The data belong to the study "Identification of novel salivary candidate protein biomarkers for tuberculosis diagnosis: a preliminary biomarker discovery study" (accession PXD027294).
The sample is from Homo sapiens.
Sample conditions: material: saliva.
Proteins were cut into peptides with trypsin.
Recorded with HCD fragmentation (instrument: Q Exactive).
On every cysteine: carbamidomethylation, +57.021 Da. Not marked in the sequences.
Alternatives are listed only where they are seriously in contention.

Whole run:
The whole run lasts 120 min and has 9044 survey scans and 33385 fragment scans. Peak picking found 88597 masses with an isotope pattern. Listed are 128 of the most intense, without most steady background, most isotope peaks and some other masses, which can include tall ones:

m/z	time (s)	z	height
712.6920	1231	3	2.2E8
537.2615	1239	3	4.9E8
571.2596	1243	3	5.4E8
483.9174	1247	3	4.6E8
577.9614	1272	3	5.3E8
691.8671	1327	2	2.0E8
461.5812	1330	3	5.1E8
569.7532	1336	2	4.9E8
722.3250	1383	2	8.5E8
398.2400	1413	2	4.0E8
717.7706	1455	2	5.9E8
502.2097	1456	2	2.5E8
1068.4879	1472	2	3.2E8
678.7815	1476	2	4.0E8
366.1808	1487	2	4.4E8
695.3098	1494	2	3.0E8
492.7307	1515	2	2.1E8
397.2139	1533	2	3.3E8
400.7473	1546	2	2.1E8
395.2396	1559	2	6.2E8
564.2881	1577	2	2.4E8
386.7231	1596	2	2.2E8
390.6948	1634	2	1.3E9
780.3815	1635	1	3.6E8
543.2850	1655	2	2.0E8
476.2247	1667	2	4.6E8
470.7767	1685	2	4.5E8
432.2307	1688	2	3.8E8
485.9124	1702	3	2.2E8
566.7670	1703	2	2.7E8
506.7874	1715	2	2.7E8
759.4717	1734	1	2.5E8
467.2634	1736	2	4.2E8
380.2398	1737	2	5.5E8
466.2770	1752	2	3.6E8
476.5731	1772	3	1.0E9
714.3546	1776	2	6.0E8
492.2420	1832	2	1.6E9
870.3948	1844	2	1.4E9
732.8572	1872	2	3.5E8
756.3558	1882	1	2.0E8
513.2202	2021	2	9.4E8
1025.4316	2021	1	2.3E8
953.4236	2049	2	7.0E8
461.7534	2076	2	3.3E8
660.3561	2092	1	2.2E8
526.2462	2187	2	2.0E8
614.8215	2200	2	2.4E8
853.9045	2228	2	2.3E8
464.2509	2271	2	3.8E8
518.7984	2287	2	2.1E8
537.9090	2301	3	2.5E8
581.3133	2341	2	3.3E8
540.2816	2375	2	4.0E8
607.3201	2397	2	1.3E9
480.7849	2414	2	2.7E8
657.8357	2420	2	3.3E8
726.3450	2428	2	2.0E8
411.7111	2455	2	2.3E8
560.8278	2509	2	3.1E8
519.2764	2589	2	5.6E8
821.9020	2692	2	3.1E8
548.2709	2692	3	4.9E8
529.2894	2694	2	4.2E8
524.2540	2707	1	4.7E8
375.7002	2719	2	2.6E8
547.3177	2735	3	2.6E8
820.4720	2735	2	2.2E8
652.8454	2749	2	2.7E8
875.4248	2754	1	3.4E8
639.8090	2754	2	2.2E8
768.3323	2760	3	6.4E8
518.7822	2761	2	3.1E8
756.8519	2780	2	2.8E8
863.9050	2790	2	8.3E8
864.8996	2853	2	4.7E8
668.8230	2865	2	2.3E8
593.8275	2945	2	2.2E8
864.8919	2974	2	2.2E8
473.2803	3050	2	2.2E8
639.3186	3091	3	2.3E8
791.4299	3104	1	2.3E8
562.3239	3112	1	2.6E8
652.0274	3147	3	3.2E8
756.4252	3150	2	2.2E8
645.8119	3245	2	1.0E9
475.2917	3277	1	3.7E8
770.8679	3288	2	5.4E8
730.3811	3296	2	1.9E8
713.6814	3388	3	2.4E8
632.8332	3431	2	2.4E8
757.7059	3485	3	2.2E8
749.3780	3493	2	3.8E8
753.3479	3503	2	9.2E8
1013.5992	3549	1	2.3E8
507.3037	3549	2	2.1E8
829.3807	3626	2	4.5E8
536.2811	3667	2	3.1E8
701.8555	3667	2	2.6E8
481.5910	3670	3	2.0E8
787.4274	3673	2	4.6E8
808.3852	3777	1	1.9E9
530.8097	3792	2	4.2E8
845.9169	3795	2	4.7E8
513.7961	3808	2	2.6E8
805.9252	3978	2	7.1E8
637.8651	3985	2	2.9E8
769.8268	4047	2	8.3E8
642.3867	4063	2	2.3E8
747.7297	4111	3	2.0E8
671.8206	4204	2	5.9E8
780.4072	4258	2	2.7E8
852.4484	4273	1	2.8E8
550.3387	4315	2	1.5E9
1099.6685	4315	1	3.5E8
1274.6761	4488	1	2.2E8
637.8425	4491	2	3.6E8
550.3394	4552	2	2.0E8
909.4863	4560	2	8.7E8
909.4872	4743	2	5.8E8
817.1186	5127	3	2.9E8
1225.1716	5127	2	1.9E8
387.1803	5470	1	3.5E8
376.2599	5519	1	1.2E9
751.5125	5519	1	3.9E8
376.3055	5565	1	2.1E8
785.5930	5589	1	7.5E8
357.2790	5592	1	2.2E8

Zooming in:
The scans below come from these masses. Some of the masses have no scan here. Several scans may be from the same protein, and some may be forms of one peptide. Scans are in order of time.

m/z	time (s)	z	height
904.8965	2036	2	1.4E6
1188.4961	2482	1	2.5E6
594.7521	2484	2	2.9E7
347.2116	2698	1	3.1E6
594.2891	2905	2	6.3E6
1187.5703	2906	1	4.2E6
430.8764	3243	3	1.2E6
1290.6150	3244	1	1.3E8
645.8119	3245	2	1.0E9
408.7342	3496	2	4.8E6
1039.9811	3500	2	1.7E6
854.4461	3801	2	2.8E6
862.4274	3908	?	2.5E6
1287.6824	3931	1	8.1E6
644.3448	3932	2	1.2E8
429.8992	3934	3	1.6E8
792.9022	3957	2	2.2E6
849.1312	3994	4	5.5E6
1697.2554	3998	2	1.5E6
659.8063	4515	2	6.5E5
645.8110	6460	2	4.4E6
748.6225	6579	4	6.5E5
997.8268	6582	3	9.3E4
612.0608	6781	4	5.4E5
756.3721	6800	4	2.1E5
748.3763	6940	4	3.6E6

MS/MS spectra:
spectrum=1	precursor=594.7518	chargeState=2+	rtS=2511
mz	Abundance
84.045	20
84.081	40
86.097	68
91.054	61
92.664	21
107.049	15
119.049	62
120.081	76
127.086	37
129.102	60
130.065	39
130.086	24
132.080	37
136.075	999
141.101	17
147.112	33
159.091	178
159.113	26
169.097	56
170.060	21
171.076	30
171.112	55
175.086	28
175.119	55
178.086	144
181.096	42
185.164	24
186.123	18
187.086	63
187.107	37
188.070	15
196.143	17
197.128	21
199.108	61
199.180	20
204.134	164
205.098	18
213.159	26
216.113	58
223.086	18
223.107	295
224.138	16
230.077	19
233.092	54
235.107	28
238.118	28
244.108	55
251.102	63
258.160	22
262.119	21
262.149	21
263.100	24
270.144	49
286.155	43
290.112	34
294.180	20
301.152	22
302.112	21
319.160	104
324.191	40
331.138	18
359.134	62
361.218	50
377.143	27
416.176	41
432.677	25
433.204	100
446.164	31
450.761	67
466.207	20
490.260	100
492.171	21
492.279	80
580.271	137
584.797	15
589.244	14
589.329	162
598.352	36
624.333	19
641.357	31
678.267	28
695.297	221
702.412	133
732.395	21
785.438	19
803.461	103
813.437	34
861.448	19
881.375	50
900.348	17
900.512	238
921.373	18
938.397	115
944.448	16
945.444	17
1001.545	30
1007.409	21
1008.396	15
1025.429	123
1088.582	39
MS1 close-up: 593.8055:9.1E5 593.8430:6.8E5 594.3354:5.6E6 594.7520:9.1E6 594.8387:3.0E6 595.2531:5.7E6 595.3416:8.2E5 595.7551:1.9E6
Annotation:
147.112	y1 +K
204.134	y2 +G
319.160	y3 +D
433.204	y4 +N
580.271	y5 +F
695.297	y6 +D
881.375	y7 +W
938.397	y8 +G
1025.429	y9 +S
251.102	b2 +YS
129.102	y1-H2O
130.086	y1-NH3
186.123	y2-H2O
187.107	y2-NH3
301.152	y3-H2O
416.176	y4-NH3
678.267	y6-NH3
432.677	y7-NH3^2
921.373	y8-NH3
1007.409	y9-H2O
1008.396	y9-NH3
233.092	b2-H2O
290.112	b3-H2O
223.107	a2
216.113	int GW-CO
230.077	int ND
235.107	int DF-CO
244.108	int GW
262.119	int FN
263.100	int DF
302.112	int WD
331.138	int SGW
359.134	int GWD
377.143	int DFN
446.164	int SGWD
492.171	int DFND
84.081	imm K-NH3
120.081	imm F
136.075	imm Y
159.091	imm W
Suggested sequence: YSGWDFNDGK (confident)
Source protein: Alpha-amylase 1A (AMY1A, P0DUB6) (or a close relative)

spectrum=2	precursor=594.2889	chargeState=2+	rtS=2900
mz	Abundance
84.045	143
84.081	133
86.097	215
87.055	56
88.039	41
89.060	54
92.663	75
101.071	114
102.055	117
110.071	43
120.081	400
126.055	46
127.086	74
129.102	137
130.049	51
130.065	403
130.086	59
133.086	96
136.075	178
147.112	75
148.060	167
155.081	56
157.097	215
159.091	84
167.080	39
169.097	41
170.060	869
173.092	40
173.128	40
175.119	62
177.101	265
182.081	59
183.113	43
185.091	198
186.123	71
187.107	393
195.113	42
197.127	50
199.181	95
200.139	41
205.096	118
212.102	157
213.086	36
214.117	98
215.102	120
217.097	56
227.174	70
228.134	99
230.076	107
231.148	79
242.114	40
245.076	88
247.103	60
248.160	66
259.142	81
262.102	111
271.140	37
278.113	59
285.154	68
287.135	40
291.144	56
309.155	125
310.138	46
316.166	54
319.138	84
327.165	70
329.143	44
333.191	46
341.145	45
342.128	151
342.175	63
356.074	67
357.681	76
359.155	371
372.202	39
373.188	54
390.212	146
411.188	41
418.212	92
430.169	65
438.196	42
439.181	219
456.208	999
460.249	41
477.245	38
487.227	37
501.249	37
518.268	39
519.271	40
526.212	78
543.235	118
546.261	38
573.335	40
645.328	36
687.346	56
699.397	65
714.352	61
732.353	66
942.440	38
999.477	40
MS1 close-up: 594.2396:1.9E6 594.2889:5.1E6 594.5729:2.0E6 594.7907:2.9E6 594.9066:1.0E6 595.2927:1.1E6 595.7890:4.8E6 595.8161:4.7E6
Annotation:
148.060	y1 +E
262.102	y2 +N
359.155	y3 +P
456.208	y4 +P
543.235	y5 +S
205.096	b2 +GF
319.138	b4 +GG
418.212	b5 +V
546.261	b6 +Q
645.328	b7 +V
732.353	b8 +S
130.049	y1-H2O
245.076	y2-NH3
341.145	y3-H2O
342.128	y3-NH3
438.196	y4-H2O
439.181	y4-NH3
526.212	y5-NH3
714.352	b8-H2O
177.101	a2
291.144	a4
390.212	a5
518.268	a6
214.117	int GGV
285.154	int GVQ
309.155	int PPN
342.175	int GGVQ
84.045	imm E-H2O
87.055	imm N
101.071	imm Q
102.055	imm E
120.081	imm F
Suggested sequence: GFGGVQVSPPNE (confident)
Source protein: Alpha-amylase 1A (AMY1A, P0DUB6) (or a close relative)

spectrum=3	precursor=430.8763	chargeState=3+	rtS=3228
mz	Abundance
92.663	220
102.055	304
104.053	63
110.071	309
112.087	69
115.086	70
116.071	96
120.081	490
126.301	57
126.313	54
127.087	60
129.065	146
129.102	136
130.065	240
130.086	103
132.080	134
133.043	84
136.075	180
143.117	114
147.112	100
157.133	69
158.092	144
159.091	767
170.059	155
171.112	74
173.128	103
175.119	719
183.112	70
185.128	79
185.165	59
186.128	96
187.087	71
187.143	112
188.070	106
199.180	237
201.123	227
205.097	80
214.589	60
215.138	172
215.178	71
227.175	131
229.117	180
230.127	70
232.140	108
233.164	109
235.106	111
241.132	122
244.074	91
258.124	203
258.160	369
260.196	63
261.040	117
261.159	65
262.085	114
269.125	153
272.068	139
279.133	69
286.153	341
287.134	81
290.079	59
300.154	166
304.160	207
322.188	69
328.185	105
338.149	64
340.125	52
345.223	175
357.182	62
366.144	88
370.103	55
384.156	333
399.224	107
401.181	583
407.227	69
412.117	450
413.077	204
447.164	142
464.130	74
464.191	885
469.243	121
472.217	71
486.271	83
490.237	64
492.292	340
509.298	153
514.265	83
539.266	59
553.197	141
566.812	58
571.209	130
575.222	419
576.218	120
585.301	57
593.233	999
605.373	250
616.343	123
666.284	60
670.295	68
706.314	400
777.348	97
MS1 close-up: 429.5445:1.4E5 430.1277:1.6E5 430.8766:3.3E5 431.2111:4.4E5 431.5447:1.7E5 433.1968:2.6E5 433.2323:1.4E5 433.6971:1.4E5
Annotation:
175.119	y1 +R
304.160	y2 +E
464.191	y3 +C
593.233	y4 +E
706.314	y5 +L
777.348	y6 +A
286.153	b2 +WV
401.181	b3 +D
514.265	b4 +I
585.301	b5 +A
158.092	y1-NH3
287.134	y2-NH3
447.164	y3-NH3
575.222	y4-H2O
258.160	a2
486.271	a4
300.154	int DIA
328.185	int VDI
399.224	int VDIA
102.055	imm E
112.087	imm R-NH3
133.043	imm C(cam)
159.091	imm W
Suggested sequence: WVDIALECER (confident)
Source protein: Alpha-amylase 1A (AMY1A, P0DUB6) (or a close relative)

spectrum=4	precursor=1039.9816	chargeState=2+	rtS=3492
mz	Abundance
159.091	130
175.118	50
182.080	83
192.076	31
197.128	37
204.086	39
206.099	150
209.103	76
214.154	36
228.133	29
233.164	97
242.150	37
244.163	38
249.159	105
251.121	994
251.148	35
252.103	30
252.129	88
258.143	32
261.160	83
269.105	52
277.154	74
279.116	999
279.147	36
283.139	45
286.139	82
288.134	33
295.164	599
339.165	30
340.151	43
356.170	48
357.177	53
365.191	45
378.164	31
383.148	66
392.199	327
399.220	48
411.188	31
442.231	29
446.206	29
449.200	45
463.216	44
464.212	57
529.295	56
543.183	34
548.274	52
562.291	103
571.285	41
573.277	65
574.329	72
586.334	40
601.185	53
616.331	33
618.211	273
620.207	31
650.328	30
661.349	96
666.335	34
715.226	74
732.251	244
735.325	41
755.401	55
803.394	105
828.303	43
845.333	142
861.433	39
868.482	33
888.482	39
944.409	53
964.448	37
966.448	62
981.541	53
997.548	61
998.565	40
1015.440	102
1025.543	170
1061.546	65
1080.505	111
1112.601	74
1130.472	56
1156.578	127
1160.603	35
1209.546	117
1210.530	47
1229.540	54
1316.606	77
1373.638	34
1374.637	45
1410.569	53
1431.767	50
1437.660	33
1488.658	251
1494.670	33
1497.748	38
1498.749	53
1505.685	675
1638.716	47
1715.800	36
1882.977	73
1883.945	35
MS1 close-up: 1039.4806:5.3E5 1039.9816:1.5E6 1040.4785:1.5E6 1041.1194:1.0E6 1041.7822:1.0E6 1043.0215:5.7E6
Annotation:
277.154	b2 +IY
562.291	b5 +VDA
661.349	b6 +V
888.482	b8 +IN
1025.543	b9 +H
1156.578	b10 +M
1316.606	b11 +C
1373.638	b12 +G
735.325	b13-H2O^2
249.159	a2
997.548	a9
1374.637	b12 isotope
Suggested sequence: IYVDAVINHMCGNAVSAGTS (tentative)
Source protein: Alpha-amylase 1A (AMY1A, P0DUB6) (or a close relative), if the peptide is right

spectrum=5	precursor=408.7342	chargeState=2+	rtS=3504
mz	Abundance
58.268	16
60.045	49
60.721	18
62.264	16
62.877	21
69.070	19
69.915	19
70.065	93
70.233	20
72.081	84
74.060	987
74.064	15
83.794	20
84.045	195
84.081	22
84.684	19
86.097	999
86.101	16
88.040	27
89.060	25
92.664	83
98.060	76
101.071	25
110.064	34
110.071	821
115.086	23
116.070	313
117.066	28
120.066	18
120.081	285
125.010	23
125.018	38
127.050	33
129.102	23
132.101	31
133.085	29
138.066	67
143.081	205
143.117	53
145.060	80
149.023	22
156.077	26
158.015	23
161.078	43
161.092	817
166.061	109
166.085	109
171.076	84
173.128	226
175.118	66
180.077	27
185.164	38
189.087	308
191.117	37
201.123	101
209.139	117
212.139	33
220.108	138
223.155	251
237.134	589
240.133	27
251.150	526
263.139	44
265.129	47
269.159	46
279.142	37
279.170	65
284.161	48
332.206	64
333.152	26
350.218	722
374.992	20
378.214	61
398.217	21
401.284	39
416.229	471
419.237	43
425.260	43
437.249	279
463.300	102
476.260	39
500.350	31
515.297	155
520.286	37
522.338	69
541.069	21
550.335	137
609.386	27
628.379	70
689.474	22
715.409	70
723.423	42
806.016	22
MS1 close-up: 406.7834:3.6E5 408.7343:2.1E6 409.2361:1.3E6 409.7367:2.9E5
Annotation:
166.085	y1 +F
279.170	y2 +L
416.229	y3 +H
515.297	y4 +V
628.379	y5 +I
715.409	y6 +S
189.087	b2 +TS
398.217	y3-H2O
171.076	b2-H2O
284.161	b3-H2O
520.286	b5-H2O
74.060	a1
161.092	a2
173.128	int SI-CO
201.123	int SI
209.139	int VH-CO
223.155	int HL-CO
237.134	int VH
251.150	int HL
350.218	int IVH
437.249	int SIVH
463.300	int IVHL
60.045	imm S
72.081	imm V
86.097	imm L/I
110.071	imm H
120.081	imm F
Suggested sequence: TSIVHLF (confident)
Source protein: Alpha-amylase 1A (AMY1A, P0DUB6) (or a close relative)

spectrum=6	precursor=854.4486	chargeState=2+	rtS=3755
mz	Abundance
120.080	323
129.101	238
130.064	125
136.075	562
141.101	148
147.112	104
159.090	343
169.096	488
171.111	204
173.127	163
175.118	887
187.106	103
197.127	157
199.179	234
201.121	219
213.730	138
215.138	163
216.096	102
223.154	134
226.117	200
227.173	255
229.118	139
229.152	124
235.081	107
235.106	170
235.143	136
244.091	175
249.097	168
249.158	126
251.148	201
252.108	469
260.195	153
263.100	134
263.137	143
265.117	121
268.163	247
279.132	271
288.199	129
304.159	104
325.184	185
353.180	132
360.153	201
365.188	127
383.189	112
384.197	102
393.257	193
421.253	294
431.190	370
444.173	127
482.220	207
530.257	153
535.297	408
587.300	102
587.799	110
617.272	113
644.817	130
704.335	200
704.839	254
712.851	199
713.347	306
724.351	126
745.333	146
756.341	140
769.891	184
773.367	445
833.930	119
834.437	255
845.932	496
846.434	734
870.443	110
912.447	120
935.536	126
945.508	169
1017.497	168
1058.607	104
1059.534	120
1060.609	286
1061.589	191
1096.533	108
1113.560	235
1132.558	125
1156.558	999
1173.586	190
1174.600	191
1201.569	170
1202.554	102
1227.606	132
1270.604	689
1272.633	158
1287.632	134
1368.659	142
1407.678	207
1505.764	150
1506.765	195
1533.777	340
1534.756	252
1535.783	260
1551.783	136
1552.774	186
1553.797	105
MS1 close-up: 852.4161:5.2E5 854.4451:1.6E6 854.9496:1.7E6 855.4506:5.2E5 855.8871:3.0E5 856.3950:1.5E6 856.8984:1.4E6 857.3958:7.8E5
Annotation:
175.118	y1 +R
304.159	y2 +E
773.367	y5 +PWW
1173.586	y8 +PFR
587.300	y8^2
1287.632	y9 +N
712.851	y10^2 +H
171.111	b2 +VA
421.253	b4 +IH
535.297	b5 +N
1533.777	b12
756.341	y5-NH3
912.447	y6-NH3
530.257	y7-NH3^2
1156.558	y8-NH3
1270.604	y9-NH3
1407.678	y10-NH3
704.335	y10-NH3^2
393.257	a4
1505.764	a12
845.932	parent-NH3^2
870.443	int PFRPWW
120.080	imm F
159.090	imm W
587.799	y8^2 isotope
704.839	y10-NH3^2 isotope
713.347	y10^2 isotope
846.434	parent-NH3^2 isotope
1506.765	a12 isotope
Suggested sequence: VAIHNPFRPWWER (confident)
Source protein: Alpha-amylase 1A (AMY1A, P0DUB6) (or a close relative)

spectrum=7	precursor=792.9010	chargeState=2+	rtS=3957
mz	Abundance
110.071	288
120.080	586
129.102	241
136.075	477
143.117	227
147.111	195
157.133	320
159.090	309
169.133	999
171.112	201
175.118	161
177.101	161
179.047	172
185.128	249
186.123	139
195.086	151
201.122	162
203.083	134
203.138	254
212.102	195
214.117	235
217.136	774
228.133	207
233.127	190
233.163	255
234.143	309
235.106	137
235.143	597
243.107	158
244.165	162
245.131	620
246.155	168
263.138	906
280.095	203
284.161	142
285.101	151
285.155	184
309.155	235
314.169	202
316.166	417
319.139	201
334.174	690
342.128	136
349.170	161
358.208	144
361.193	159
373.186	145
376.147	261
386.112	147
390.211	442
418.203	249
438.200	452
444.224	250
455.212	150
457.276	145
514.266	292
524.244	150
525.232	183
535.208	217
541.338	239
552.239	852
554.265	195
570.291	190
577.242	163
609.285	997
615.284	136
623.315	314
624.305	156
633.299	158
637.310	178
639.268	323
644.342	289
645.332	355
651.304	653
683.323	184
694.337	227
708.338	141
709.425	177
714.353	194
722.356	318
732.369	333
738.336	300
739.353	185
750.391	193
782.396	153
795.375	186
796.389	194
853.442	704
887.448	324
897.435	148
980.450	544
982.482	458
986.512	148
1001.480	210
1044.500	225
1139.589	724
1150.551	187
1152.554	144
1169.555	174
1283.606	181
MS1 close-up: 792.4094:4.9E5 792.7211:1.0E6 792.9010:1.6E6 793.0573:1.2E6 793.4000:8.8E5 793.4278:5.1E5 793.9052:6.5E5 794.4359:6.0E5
Relative to scan 2, this peptide measures about 397.22 Da heavier. Shared peaks include scan 2's b4, b5, b7 and b8. Moved by the same mass: scan 2's y4 to 853.442 (y8 here).
Annotation:
203.138	y2 +AI
853.442	y8
319.139	b4
418.203	b5 +V
645.332	b7 +QV
732.369	b8 +S
1169.555	b12
1283.606	b13 +N
185.128	y2-H2O
739.353	y7-NH3
714.353	b8-H2O
177.101	a2
390.211	a5
120.080	imm F
Suggested sequence: GFGGVQVSPPNENVAI (leaning)
Source protein: Alpha-amylase 1A (AMY1A, P0DUB6) (or a close relative), if the peptide is right

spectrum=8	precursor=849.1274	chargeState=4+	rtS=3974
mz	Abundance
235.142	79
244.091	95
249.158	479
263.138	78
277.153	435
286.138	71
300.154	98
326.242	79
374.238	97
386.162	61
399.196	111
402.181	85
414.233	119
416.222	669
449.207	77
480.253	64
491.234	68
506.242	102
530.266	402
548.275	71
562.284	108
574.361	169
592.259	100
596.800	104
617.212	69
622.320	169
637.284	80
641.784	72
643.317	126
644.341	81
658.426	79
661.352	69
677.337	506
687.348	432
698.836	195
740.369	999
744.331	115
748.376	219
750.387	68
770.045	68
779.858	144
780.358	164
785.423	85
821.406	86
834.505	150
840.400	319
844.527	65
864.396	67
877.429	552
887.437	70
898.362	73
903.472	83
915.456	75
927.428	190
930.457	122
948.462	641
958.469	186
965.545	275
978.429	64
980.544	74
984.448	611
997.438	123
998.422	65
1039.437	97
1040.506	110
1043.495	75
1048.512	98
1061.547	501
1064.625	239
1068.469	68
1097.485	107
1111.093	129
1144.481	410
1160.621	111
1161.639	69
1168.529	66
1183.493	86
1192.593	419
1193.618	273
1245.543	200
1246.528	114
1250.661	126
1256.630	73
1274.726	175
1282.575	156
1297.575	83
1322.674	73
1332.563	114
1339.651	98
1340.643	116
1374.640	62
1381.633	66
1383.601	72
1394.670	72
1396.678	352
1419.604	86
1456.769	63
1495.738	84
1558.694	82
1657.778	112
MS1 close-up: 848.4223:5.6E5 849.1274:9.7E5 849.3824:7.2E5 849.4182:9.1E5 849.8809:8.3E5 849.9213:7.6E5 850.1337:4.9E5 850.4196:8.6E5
Annotation:
416.222	y4
530.266	y5 +N
677.337	y6 +F
840.400	y7 +Y
927.428	y8 +S
984.448	y9 +G
1144.481	y10 +C
1245.543	y11 +T
1332.563	y12 +S
1419.604	y13 +S
277.153	b2 +IY
562.284	b5 +VDA
661.352	b6 +V
744.331	b13^2
1558.694	b14 +A
779.858	b14^2
1657.778	b15 +V
399.196	y4-NH3
864.396	b16-NH3^2
249.158	a2
286.138	int VDA
780.358	b14^2 isotope
Suggested sequence: IYVDAVINHMCGNAVSAGTSSTCGSYFNPGSR via the M+1 peak (doubtful); IYVDAVINHMCGN[Deamidated]AVSAGTSSTCGSYFNPGSR (doubtful); IYVDAVIN[Deamidated]HMCGNAVSAGTSSTCGSYFNPGSR (doubtful)
Source protein: Alpha-amylase 1A (AMY1A, P0DUB6) (or a close relative), if the peptide is right

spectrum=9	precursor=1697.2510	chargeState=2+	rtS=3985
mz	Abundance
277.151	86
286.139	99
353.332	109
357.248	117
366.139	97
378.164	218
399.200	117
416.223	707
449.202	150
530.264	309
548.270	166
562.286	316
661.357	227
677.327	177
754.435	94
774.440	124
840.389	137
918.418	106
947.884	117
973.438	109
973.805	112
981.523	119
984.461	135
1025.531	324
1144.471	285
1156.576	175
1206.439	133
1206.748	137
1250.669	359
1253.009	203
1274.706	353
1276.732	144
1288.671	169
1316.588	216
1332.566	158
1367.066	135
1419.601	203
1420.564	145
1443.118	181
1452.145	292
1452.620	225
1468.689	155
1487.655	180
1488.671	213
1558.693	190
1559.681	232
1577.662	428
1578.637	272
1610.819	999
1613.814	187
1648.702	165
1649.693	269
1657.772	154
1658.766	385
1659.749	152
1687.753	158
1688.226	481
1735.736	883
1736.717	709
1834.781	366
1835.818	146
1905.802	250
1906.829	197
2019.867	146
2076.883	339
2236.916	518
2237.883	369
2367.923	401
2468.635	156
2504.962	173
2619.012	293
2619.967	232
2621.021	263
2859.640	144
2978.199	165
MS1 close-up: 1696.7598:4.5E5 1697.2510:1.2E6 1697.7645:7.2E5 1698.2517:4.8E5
Annotation:
416.223	y4
530.264	y5 +N
677.327	y6 +F
840.389	y7 +Y
984.461	y9 +GS
1144.471	y10 +C
1332.566	y12 +ST
1419.601	y13 +S
1577.662	y15 +GT
1648.702	y16 +A
1735.736	y17 +S
1834.781	y18 +V
1905.802	y19 +A
2019.867	y20 +N
2076.883	y21 +G
2236.916	y22 +C
2367.923	y23 +M
1253.009	y24^2 +H
2619.012	y25 +N
277.151	b2 +IY
562.286	b5 +VDA
661.357	b6 +V
774.440	b7 +I
1025.531	b9 +NH
1156.576	b10 +M
1316.588	b11 +C
1487.655	b13 +GN
1558.693	b14 +A
1657.772	b15 +V
399.200	y4-NH3
1559.681	y15-H2O
1443.118	y28-NH3^2
1687.753	parent-H2O^2
1688.226	parent-NH3^2
286.139	int VDA
378.164	int YVD
449.202	int YVDA
1488.671	b13 isotope
1649.693	y16 isotope
1658.766	b15 isotope
Suggested sequence: IYVDAVINHMCGNAVSAGTSSTCGSYFNPGSR via the M+1 peak (tentative); IYVDAVINHMCGN[Deamidated]AVSAGTSSTCGSYFNPGSR (doubtful)
Either deamidation, or the instrument picked a heavier isotope.
Source protein: Alpha-amylase 1A (AMY1A, P0DUB6) (or a close relative)

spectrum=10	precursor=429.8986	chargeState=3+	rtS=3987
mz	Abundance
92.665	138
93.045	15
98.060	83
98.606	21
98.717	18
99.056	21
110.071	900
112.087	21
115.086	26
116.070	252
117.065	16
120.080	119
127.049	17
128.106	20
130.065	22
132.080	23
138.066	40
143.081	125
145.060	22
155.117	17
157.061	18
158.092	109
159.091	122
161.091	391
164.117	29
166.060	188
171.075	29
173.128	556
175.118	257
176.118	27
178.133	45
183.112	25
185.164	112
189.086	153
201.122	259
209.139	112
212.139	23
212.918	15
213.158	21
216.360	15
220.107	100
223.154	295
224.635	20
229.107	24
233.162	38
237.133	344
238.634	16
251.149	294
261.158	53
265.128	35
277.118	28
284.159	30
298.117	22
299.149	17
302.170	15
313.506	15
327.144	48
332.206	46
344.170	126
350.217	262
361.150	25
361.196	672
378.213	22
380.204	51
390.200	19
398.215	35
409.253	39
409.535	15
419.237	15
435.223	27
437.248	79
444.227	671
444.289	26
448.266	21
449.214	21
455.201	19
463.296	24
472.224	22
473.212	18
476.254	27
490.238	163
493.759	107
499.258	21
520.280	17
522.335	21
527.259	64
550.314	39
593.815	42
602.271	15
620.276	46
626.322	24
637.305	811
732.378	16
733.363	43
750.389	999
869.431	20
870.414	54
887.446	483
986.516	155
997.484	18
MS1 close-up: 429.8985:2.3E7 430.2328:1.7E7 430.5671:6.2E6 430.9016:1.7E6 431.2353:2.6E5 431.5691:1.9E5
Against scan 5, this peptide measures about 471.22 Da heavier. The peaks in common include that scan's b2. Moved by the same mass: that scan's y1 to 637.305 (y4 here), y2 to 750.389 (y5 here), y3 to 887.446 (y6 here), y4 to 986.516 (y7 here).
Annotation:
175.118	y1 +R
361.196	y2 +W
490.238	y3 +E
637.305	y4 +F
750.389	y5 +L
887.446	y6 +H
444.227	y6^2
986.516	y7 +V
493.759	y7^2
593.815	y9^2 +SI
189.086	b2 +TS
302.170	b3 +I
158.092	y1-NH3
344.170	y2-NH3
472.224	y3-H2O
473.212	y3-NH3
620.276	y4-NH3
732.378	y5-H2O
733.363	y5-NH3
869.431	y6-H2O
870.414	y6-NH3
435.223	y6-H2O^2
171.075	b2-H2O
284.159	b3-H2O
520.280	b5-H2O
161.091	a2
173.128	int SI-CO
183.112	int SI-H2O
185.164	int IV-CO
201.122	int SI
209.139	int VH-CO
213.158	int IV
223.154	int HL-CO
233.162	int LF-CO
237.133	int VH
251.149	int HL
261.158	int LF
277.118	int FE
350.217	int IVH
390.200	int LFE
398.215	int HLF
437.248	int SIVH
463.296	int IVHL
527.259	int HLFE
110.071	imm H
112.087	imm R-NH3
120.080	imm F
159.091	imm W
Suggested sequence: TSIVHLFEWR (confident)
Source protein: Alpha-amylase 1A (AMY1A, P0DUB6) (or a close relative)

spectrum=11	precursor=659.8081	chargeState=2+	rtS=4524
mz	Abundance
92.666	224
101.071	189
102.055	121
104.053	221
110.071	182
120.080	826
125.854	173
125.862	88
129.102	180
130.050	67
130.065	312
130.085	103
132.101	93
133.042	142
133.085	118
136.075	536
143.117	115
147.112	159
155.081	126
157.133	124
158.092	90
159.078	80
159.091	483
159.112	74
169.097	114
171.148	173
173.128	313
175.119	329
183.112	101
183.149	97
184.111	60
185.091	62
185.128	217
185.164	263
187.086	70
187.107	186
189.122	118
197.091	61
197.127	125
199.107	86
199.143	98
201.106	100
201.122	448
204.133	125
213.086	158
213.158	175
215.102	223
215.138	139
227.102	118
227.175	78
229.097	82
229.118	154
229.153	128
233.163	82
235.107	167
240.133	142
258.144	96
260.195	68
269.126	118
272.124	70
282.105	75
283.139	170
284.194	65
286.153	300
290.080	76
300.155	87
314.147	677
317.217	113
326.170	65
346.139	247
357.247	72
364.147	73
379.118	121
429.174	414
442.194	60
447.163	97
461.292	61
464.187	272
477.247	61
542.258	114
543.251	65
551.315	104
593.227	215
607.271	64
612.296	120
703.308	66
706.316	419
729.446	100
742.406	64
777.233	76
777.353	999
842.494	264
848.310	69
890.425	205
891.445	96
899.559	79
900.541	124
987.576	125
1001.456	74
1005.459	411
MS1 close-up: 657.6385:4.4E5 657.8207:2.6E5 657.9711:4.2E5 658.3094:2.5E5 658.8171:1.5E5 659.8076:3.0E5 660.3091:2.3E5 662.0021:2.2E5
Against scan 3, the neutral mass is about 27.99 Da heavier. Shared peaks include that scan's y1, y3, y4, y5 and y6. Moved by the same mass: that scan's b2 to 314.147, b3 to 429.174, b4 to 542.258.
Annotation:
175.119	y1 +R
464.187	y3 +CE
593.227	y4 +E
706.316	y5 +L
777.353	y6 +A
890.425	y7 +I
1005.459	y8 +D
314.147	b2 +[Formyl]-WV
429.174	b3 +D
542.258	b4 +I
158.092	y1-NH3
447.163	y3-NH3
187.086	a1
286.153	a2
300.155	int DIA
102.055	imm E
133.042	imm C(cam)
159.091	imm W
Suggested sequence: [Formyl]-WVDIALECER (fairly confident)
Source protein: Alpha-amylase 1A (AMY1A, P0DUB6) (or a close relative)

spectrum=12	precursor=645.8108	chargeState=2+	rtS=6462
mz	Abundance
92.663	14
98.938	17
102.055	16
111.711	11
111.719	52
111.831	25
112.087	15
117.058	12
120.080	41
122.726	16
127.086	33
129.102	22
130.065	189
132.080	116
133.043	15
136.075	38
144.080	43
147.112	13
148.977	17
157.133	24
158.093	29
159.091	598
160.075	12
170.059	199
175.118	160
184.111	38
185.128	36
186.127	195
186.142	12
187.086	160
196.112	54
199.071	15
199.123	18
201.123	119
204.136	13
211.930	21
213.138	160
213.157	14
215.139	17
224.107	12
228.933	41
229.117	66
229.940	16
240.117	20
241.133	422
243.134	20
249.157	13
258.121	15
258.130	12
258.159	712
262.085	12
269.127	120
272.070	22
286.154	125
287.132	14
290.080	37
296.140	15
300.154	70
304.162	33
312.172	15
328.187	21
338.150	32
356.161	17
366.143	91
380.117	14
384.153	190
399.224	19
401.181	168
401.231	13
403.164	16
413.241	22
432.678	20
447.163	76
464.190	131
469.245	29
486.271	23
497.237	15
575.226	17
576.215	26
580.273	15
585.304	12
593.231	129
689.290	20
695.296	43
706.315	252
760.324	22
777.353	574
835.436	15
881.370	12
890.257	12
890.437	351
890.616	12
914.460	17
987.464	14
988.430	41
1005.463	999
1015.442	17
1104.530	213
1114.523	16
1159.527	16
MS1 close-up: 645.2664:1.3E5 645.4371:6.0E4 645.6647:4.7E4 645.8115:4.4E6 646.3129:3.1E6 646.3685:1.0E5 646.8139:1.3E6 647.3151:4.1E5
The same neutral mass as scan 3, in a different charge state, but 54 min later. The peaks in common include scan 3's b3, b5, y1, y2, y3, y4, y5 and y6.
Annotation:
175.118	y1 +R
304.162	y2 +E
464.190	y3 +C
593.231	y4 +E
706.315	y5 +L
777.353	y6 +A
890.437	y7 +I
1005.463	y8 +D
1104.530	y9 +V
286.154	b2 +WV
401.181	b3 +D
585.304	b5 +IA
987.464	b8 +LEC
158.093	y1-NH3
287.132	y2-NH3
447.163	y3-NH3
575.226	y4-H2O
689.290	y5-NH3
760.324	y6-NH3
988.430	y8-NH3
258.159	a2
157.133	int IA-CO
185.128	int IA
201.123	int DI-CO
215.139	int LE-CO
229.117	int DI
243.134	int LE
262.085	int EC-CO
272.070	int EC-H2O
290.080	int EC
300.154	int DIA
328.187	int VDI
399.224	int VDIA
403.164	int LEC
413.241	int DIAL
102.055	imm E
112.087	imm R-NH3
133.043	imm C(cam)
159.091	imm W
Suggested sequence: WVDIALECER (confident)
Source protein: Alpha-amylase 1A (AMY1A, P0DUB6) (or a close relative)

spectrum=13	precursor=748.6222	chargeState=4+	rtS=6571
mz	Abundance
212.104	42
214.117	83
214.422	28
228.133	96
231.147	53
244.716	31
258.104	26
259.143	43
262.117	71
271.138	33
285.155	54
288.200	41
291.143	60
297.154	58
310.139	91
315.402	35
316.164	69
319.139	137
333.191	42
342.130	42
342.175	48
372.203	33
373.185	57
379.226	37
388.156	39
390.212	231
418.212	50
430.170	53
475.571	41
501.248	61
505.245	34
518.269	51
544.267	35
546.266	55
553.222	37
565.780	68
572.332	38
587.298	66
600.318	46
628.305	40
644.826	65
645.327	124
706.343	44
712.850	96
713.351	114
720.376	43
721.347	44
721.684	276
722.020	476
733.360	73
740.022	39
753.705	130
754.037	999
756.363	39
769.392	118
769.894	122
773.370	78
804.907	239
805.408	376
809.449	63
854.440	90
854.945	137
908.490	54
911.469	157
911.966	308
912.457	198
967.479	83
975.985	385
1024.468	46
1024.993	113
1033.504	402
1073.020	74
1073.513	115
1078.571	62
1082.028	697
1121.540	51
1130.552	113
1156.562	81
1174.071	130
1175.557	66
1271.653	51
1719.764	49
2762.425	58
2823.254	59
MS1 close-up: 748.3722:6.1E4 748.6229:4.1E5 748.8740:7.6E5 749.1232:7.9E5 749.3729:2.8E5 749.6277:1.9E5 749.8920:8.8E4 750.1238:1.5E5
Against scan 6, the neutral mass is about 1283.58 Da heavier. The peaks in common include that scan's y5, y8^2 and y10^2.
Annotation:
773.370	y5
587.298	y8^2 +PFR
712.850	y10^2 +HN
475.571	y10^3
769.392	y11^2 +I
804.907	y12^2 +A
854.440	y13^2 +V
911.469	y14^2 +N
975.985	y15^2 +E
1033.504	y16^2 +N[Deamidated]
1082.028	y17^2 +P
721.684	y17^3
1130.552	y18^2 +P
754.037	y18^3
1174.071	y19^2 +S
262.117	b3 +GFG
319.139	b4 +G
418.212	b5 +V
546.266	b6 +Q
645.327	b7 +V
912.457	y6-NH3
1156.562	y8-NH3
967.479	y15-NH3^2
1024.993	y16-NH3^2
1073.020	y17-H2O^2
1073.513	y17-NH3^2
1121.540	y18-H2O^2
628.305	b7-NH3
1024.468	b11-NH3
291.143	a4
390.212	a5
518.269	a6
212.104	int NP
214.117	int NV
228.133	int VQ
285.155	int GVQ
310.139	int PPN[Deamidated]
342.130	int PN[Deamidated]E
342.175	int GGVQ
553.222	int PPN[Deamidated]EN
713.351	y10^2 isotope
722.020	y17^3 isotope
769.894	y11^2 isotope
805.408	y12^2 isotope
854.945	y13^2 isotope
911.966	y14^2 isotope
Suggested sequence: GFGGVQVSPPN[Deamidated]ENVAIHNPFRPWWER (fairly confident); GFGGVQVSPPNENVAIHN[Deamidated]PFRPWWER (doubtful)
These differ only in where the modification sits.
Source protein: Alpha-amylase 1A (AMY1A, P0DUB6) (or a close relative)

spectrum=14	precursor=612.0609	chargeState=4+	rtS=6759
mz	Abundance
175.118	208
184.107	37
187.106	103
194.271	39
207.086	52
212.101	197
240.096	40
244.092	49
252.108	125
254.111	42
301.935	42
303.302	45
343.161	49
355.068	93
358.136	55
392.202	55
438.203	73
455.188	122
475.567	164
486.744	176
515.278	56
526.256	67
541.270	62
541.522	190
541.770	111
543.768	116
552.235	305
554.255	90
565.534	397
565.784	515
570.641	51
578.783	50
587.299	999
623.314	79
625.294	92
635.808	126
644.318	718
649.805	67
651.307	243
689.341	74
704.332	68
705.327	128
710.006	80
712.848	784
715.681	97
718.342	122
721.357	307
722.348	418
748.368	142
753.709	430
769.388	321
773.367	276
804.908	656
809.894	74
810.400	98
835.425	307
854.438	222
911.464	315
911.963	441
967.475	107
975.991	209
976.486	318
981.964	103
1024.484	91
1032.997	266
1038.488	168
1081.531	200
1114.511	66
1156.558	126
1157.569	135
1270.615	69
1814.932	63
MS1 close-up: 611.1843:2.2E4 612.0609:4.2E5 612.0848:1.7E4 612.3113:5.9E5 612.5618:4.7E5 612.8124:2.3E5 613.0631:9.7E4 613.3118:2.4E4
Against scan 6, the neutral mass is about 737.33 Da heavier. Shared peaks include scan 6's y1, y5, y8^2 and y10^2.
Annotation:
175.118	y1 +R
773.367	y5
587.299	y8^2 +PFR
644.318	y9^2 +N
712.848	y10^2 +H
475.567	y10^3
769.388	y11^2 +I
804.908	y12^2 +A
854.438	y13^2 +V
911.464	y14^2 +N
975.991	y15^2 +E
1032.997	y16^2 +N
1081.531	y17^2 +P
721.357	y17^3
541.270	y17^4
753.709	y18^3 +P
565.534	y18^4
187.106	b2 +VS
1156.558	y8-NH3
578.783	y8-NH3^2
1270.615	y9-NH3
635.808	y9-NH3^2
704.332	y10-NH3^2
967.475	y15-NH3^2
1024.484	y16-NH3^2
184.107	int PN-CO
212.101	int PN
244.092	int NE
252.108	int HN
343.161	int ENV
358.136	int NEN
455.188	int PNEN
552.235	int PPNEN
554.255	int PNENV
625.294	int PNENVA
651.307	int PPNENV
565.784	y18^4 isotope
911.963	y14^2 isotope
976.486	y15^2 isotope
1157.569	y8-NH3 isotope
Suggested sequence: VSPPNENVAIHNPFRPWWER (confident)
Source protein: Alpha-amylase 1A (AMY1A, P0DUB6) (or a close relative)

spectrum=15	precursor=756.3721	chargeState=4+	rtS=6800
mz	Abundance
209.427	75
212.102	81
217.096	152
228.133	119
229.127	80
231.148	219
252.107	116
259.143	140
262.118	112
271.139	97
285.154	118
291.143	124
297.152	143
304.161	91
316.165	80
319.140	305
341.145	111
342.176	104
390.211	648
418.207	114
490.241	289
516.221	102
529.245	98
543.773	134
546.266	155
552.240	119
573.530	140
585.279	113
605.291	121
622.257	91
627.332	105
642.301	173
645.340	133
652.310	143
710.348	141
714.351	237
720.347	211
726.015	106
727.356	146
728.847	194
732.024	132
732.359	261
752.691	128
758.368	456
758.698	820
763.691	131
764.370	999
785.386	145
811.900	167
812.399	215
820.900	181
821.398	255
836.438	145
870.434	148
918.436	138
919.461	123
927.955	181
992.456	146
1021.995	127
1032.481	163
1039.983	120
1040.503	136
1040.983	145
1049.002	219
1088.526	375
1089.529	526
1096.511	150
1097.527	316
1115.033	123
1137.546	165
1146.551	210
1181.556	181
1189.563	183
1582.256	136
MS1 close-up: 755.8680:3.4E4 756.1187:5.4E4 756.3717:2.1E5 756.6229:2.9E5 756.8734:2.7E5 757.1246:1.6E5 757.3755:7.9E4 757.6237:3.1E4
Compared with scan 13, this peptide measures about 31.00 Da heavier. The peaks in common include that scan's b3, b4, b5, b6 and b7. Moved by the same mass, divided by the ion's charge: scan 13's y16^2 to 1049.002, y17^2 to 1097.527, y17^3 to 732.024, y18^3 to 764.370, y19^2 to 1189.563.
Annotation:
304.161	y2 +ER
490.241	y3 +W
728.847	y10^2
785.386	y11^2 +I
820.900	y12^2 +A
870.434	y13^2 +V
1049.002	y16^2 +NEN
1097.527	y17^2 +P
732.024	y17^3
764.370	y18^3 +P
1189.563	y19^2 +S
262.118	b3 +GFG
319.140	b4 +G
418.207	b5 +V
546.266	b6 +Q
645.340	b7 +V
732.359	b8 +S
1040.503	b11 +PPN
720.347	y10-NH3^2
811.900	y12-H2O^2
1039.983	y16-H2O^2
1088.526	y17-H2O^2
1137.546	y18-NH3^2
529.245	b6-NH3
627.332	b7-H2O
714.351	b8-H2O
812.399	b9-NH3
291.143	a4
390.211	a5
212.102	int PN
228.133	int VQ
252.107	int HN
285.154	int GVQ
341.145	int PNE
342.176	int GGVQ
552.240	int PPNEN
821.398	y12^2 isotope
Suggested sequence: GFGGVQVSPPNENVAIHNPFRPW[Dioxidation]WER (leaning); GFGGVQVSPPNENVAIHNPFRPWW[Dioxidation]ER (doubtful)
These differ only in where the modification sits.
Source protein: Alpha-amylase 1A (AMY1A, P0DUB6) (or a close relative), if the peptide is right

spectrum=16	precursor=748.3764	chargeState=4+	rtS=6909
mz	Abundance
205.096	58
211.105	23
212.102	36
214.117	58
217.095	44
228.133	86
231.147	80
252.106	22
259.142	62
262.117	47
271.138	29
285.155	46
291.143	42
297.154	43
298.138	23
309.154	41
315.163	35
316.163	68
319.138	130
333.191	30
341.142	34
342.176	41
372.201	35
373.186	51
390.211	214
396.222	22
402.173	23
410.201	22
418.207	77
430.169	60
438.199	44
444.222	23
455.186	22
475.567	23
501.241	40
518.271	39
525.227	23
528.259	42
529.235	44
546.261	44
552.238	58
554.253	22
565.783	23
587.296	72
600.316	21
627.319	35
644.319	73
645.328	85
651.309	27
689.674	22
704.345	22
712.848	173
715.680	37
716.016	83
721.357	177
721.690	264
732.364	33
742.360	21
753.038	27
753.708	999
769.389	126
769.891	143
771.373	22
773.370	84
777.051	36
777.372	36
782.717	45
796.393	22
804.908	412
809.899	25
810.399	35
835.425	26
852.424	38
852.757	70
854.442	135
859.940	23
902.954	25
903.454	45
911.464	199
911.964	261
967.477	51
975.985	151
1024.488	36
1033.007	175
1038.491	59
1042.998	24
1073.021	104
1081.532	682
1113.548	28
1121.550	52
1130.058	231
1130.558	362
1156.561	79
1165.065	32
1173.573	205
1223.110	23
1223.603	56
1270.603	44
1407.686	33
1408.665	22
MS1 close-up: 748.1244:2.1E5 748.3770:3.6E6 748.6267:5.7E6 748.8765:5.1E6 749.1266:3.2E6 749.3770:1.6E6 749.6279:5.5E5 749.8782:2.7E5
Against scan 13, this peptide measures about 0.98 Da lighter. Recurring here: that scan's y8^2, y10^2, y10^3, y11^2, y12^2, y13^2, y14^2 and y15^2. Shifted by that mass, divided by the ion's charge: scan 13's y16^2 to 1033.007, y17^2 to 1081.532, y17^3 to 721.357, y18^2 to 1130.058, y18^3 to 753.708.
Annotation:
773.370	y5
587.296	y8^2 +PFR
644.319	y9^2 +N
712.848	y10^2 +H
475.567	y10^3
769.389	y11^2 +I
804.908	y12^2 +A
854.442	y13^2 +V
911.464	y14^2 +N
975.985	y15^2 +E
1033.007	y16^2 +N
1081.532	y17^2 +P
721.357	y17^3
1130.058	y18^2 +P
753.708	y18^3
782.717	y19^3 +S
1223.110	y20^2 +V
205.096	b2 +GF
262.117	b3 +G
319.138	b4 +G
418.207	b5 +V
546.261	b6 +Q
645.328	b7 +V
732.364	b8 +S
852.424	b17^2
1156.561	y8-NH3
1270.603	y9-NH3
796.393	y12-NH3^2
902.954	y14-NH3^2
967.477	y15-NH3^2
1024.488	y16-NH3^2
1073.021	y17-NH3^2
1121.550	y18-NH3^2
1165.065	y19-NH3^2
528.259	b6-H2O
529.235	b6-NH3
627.319	b7-H2O
291.143	a4
390.211	a5
518.271	a6
212.102	int PN
214.117	int NV
228.133	int VQ
252.106	int HN
285.155	int GVQ
297.154	int QVS-H2O
309.154	int PPN
315.163	int QVS
341.142	int PNE
342.176	int GGVQ
438.199	int PPNE
455.186	int PNEN
552.238	int PPNEN
554.253	int PNENV
651.309	int PPNENV
721.690	y17^3 isotope
769.891	y11^2 isotope
903.454	y14-NH3^2 isotope
911.964	y14^2 isotope
1130.558	y18^2 isotope
1223.603	y20^2 isotope
Suggested sequence: GFGGVQVSPPNENVAIHNPFRPWWER (confident)
Source protein: Alpha-amylase 1A (AMY1A, P0DUB6) (or a close relative)

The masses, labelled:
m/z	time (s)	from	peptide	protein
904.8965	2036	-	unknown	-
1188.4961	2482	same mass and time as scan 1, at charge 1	YSGWDFNDGK	AMY1A (or a close relative)
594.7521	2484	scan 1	YSGWDFNDGK	AMY1A (or a close relative)
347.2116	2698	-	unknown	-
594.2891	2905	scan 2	GFGGVQVSPPNE	AMY1A (or a close relative)
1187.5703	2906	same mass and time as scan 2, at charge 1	GFGGVQVSPPNE	AMY1A (or a close relative)
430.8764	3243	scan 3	WVDIALECER	AMY1A (or a close relative)
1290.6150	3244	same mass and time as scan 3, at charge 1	WVDIALECER	AMY1A (or a close relative)
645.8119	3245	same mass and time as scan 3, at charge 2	WVDIALECER	AMY1A (or a close relative)
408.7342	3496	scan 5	TSIVHLF	AMY1A (or a close relative)
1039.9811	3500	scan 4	IYVDAVINHMCGNAVSAGTS (only a guess)	AMY1A (or a close relative), if the peptide is right
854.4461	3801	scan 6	VAIHNPFRPWWER	AMY1A (or a close relative)
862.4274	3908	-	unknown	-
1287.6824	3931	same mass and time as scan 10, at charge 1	TSIVHLFEWR	AMY1A (or a close relative)
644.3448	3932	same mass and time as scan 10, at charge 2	TSIVHLFEWR	AMY1A (or a close relative)
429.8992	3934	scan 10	TSIVHLFEWR	AMY1A (or a close relative)
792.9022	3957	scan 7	GFGGVQVSPPNENVAI (uncertain)	AMY1A (or a close relative), if the peptide is right
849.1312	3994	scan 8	IYVDAVINHMCGNAVSAGTSSTCGSYFNPGSR via the M+1 peak (only a guess)	AMY1A (or a close relative), if the peptide is right
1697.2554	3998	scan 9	IYVDAVINHMCGNAVSAGTSSTCGSYFNPGSR via the M+1 peak (uncertain)	AMY1A (or a close relative)
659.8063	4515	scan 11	[Formyl]-WVDIALECER	AMY1A (or a close relative)
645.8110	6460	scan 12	WVDIALECER	AMY1A (or a close relative)
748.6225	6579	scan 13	GFGGVQVSPPN[Deamidated]ENVAIHNPFRPWWER (site uncertain)	AMY1A (or a close relative)
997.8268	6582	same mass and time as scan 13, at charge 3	GFGGVQVSPPN[Deamidated]ENVAIHNPFRPWWER (site uncertain)	AMY1A (or a close relative)
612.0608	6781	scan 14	VSPPNENVAIHNPFRPWWER	AMY1A (or a close relative)
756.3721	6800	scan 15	GFGGVQVSPPNENVAIHNPFRPW[Dioxidation]WER (uncertain)	AMY1A (or a close relative), if the peptide is right
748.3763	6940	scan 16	GFGGVQVSPPNENVAIHNPFRPWWER	AMY1A (or a close relative)

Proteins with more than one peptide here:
- Scans 1, 2, 3, 5, 6, 9, 10, 11, 12, 13, 14 and 16: 9 peptides of Alpha-amylase 1A (AMY1A, P0DUB6). These scans cover residues 26-45, 51-76, 108-139 and 146-155 of its 511 residues. Each could also come from a close relative. Scans 4, 7, 8 and 15 may belong here too.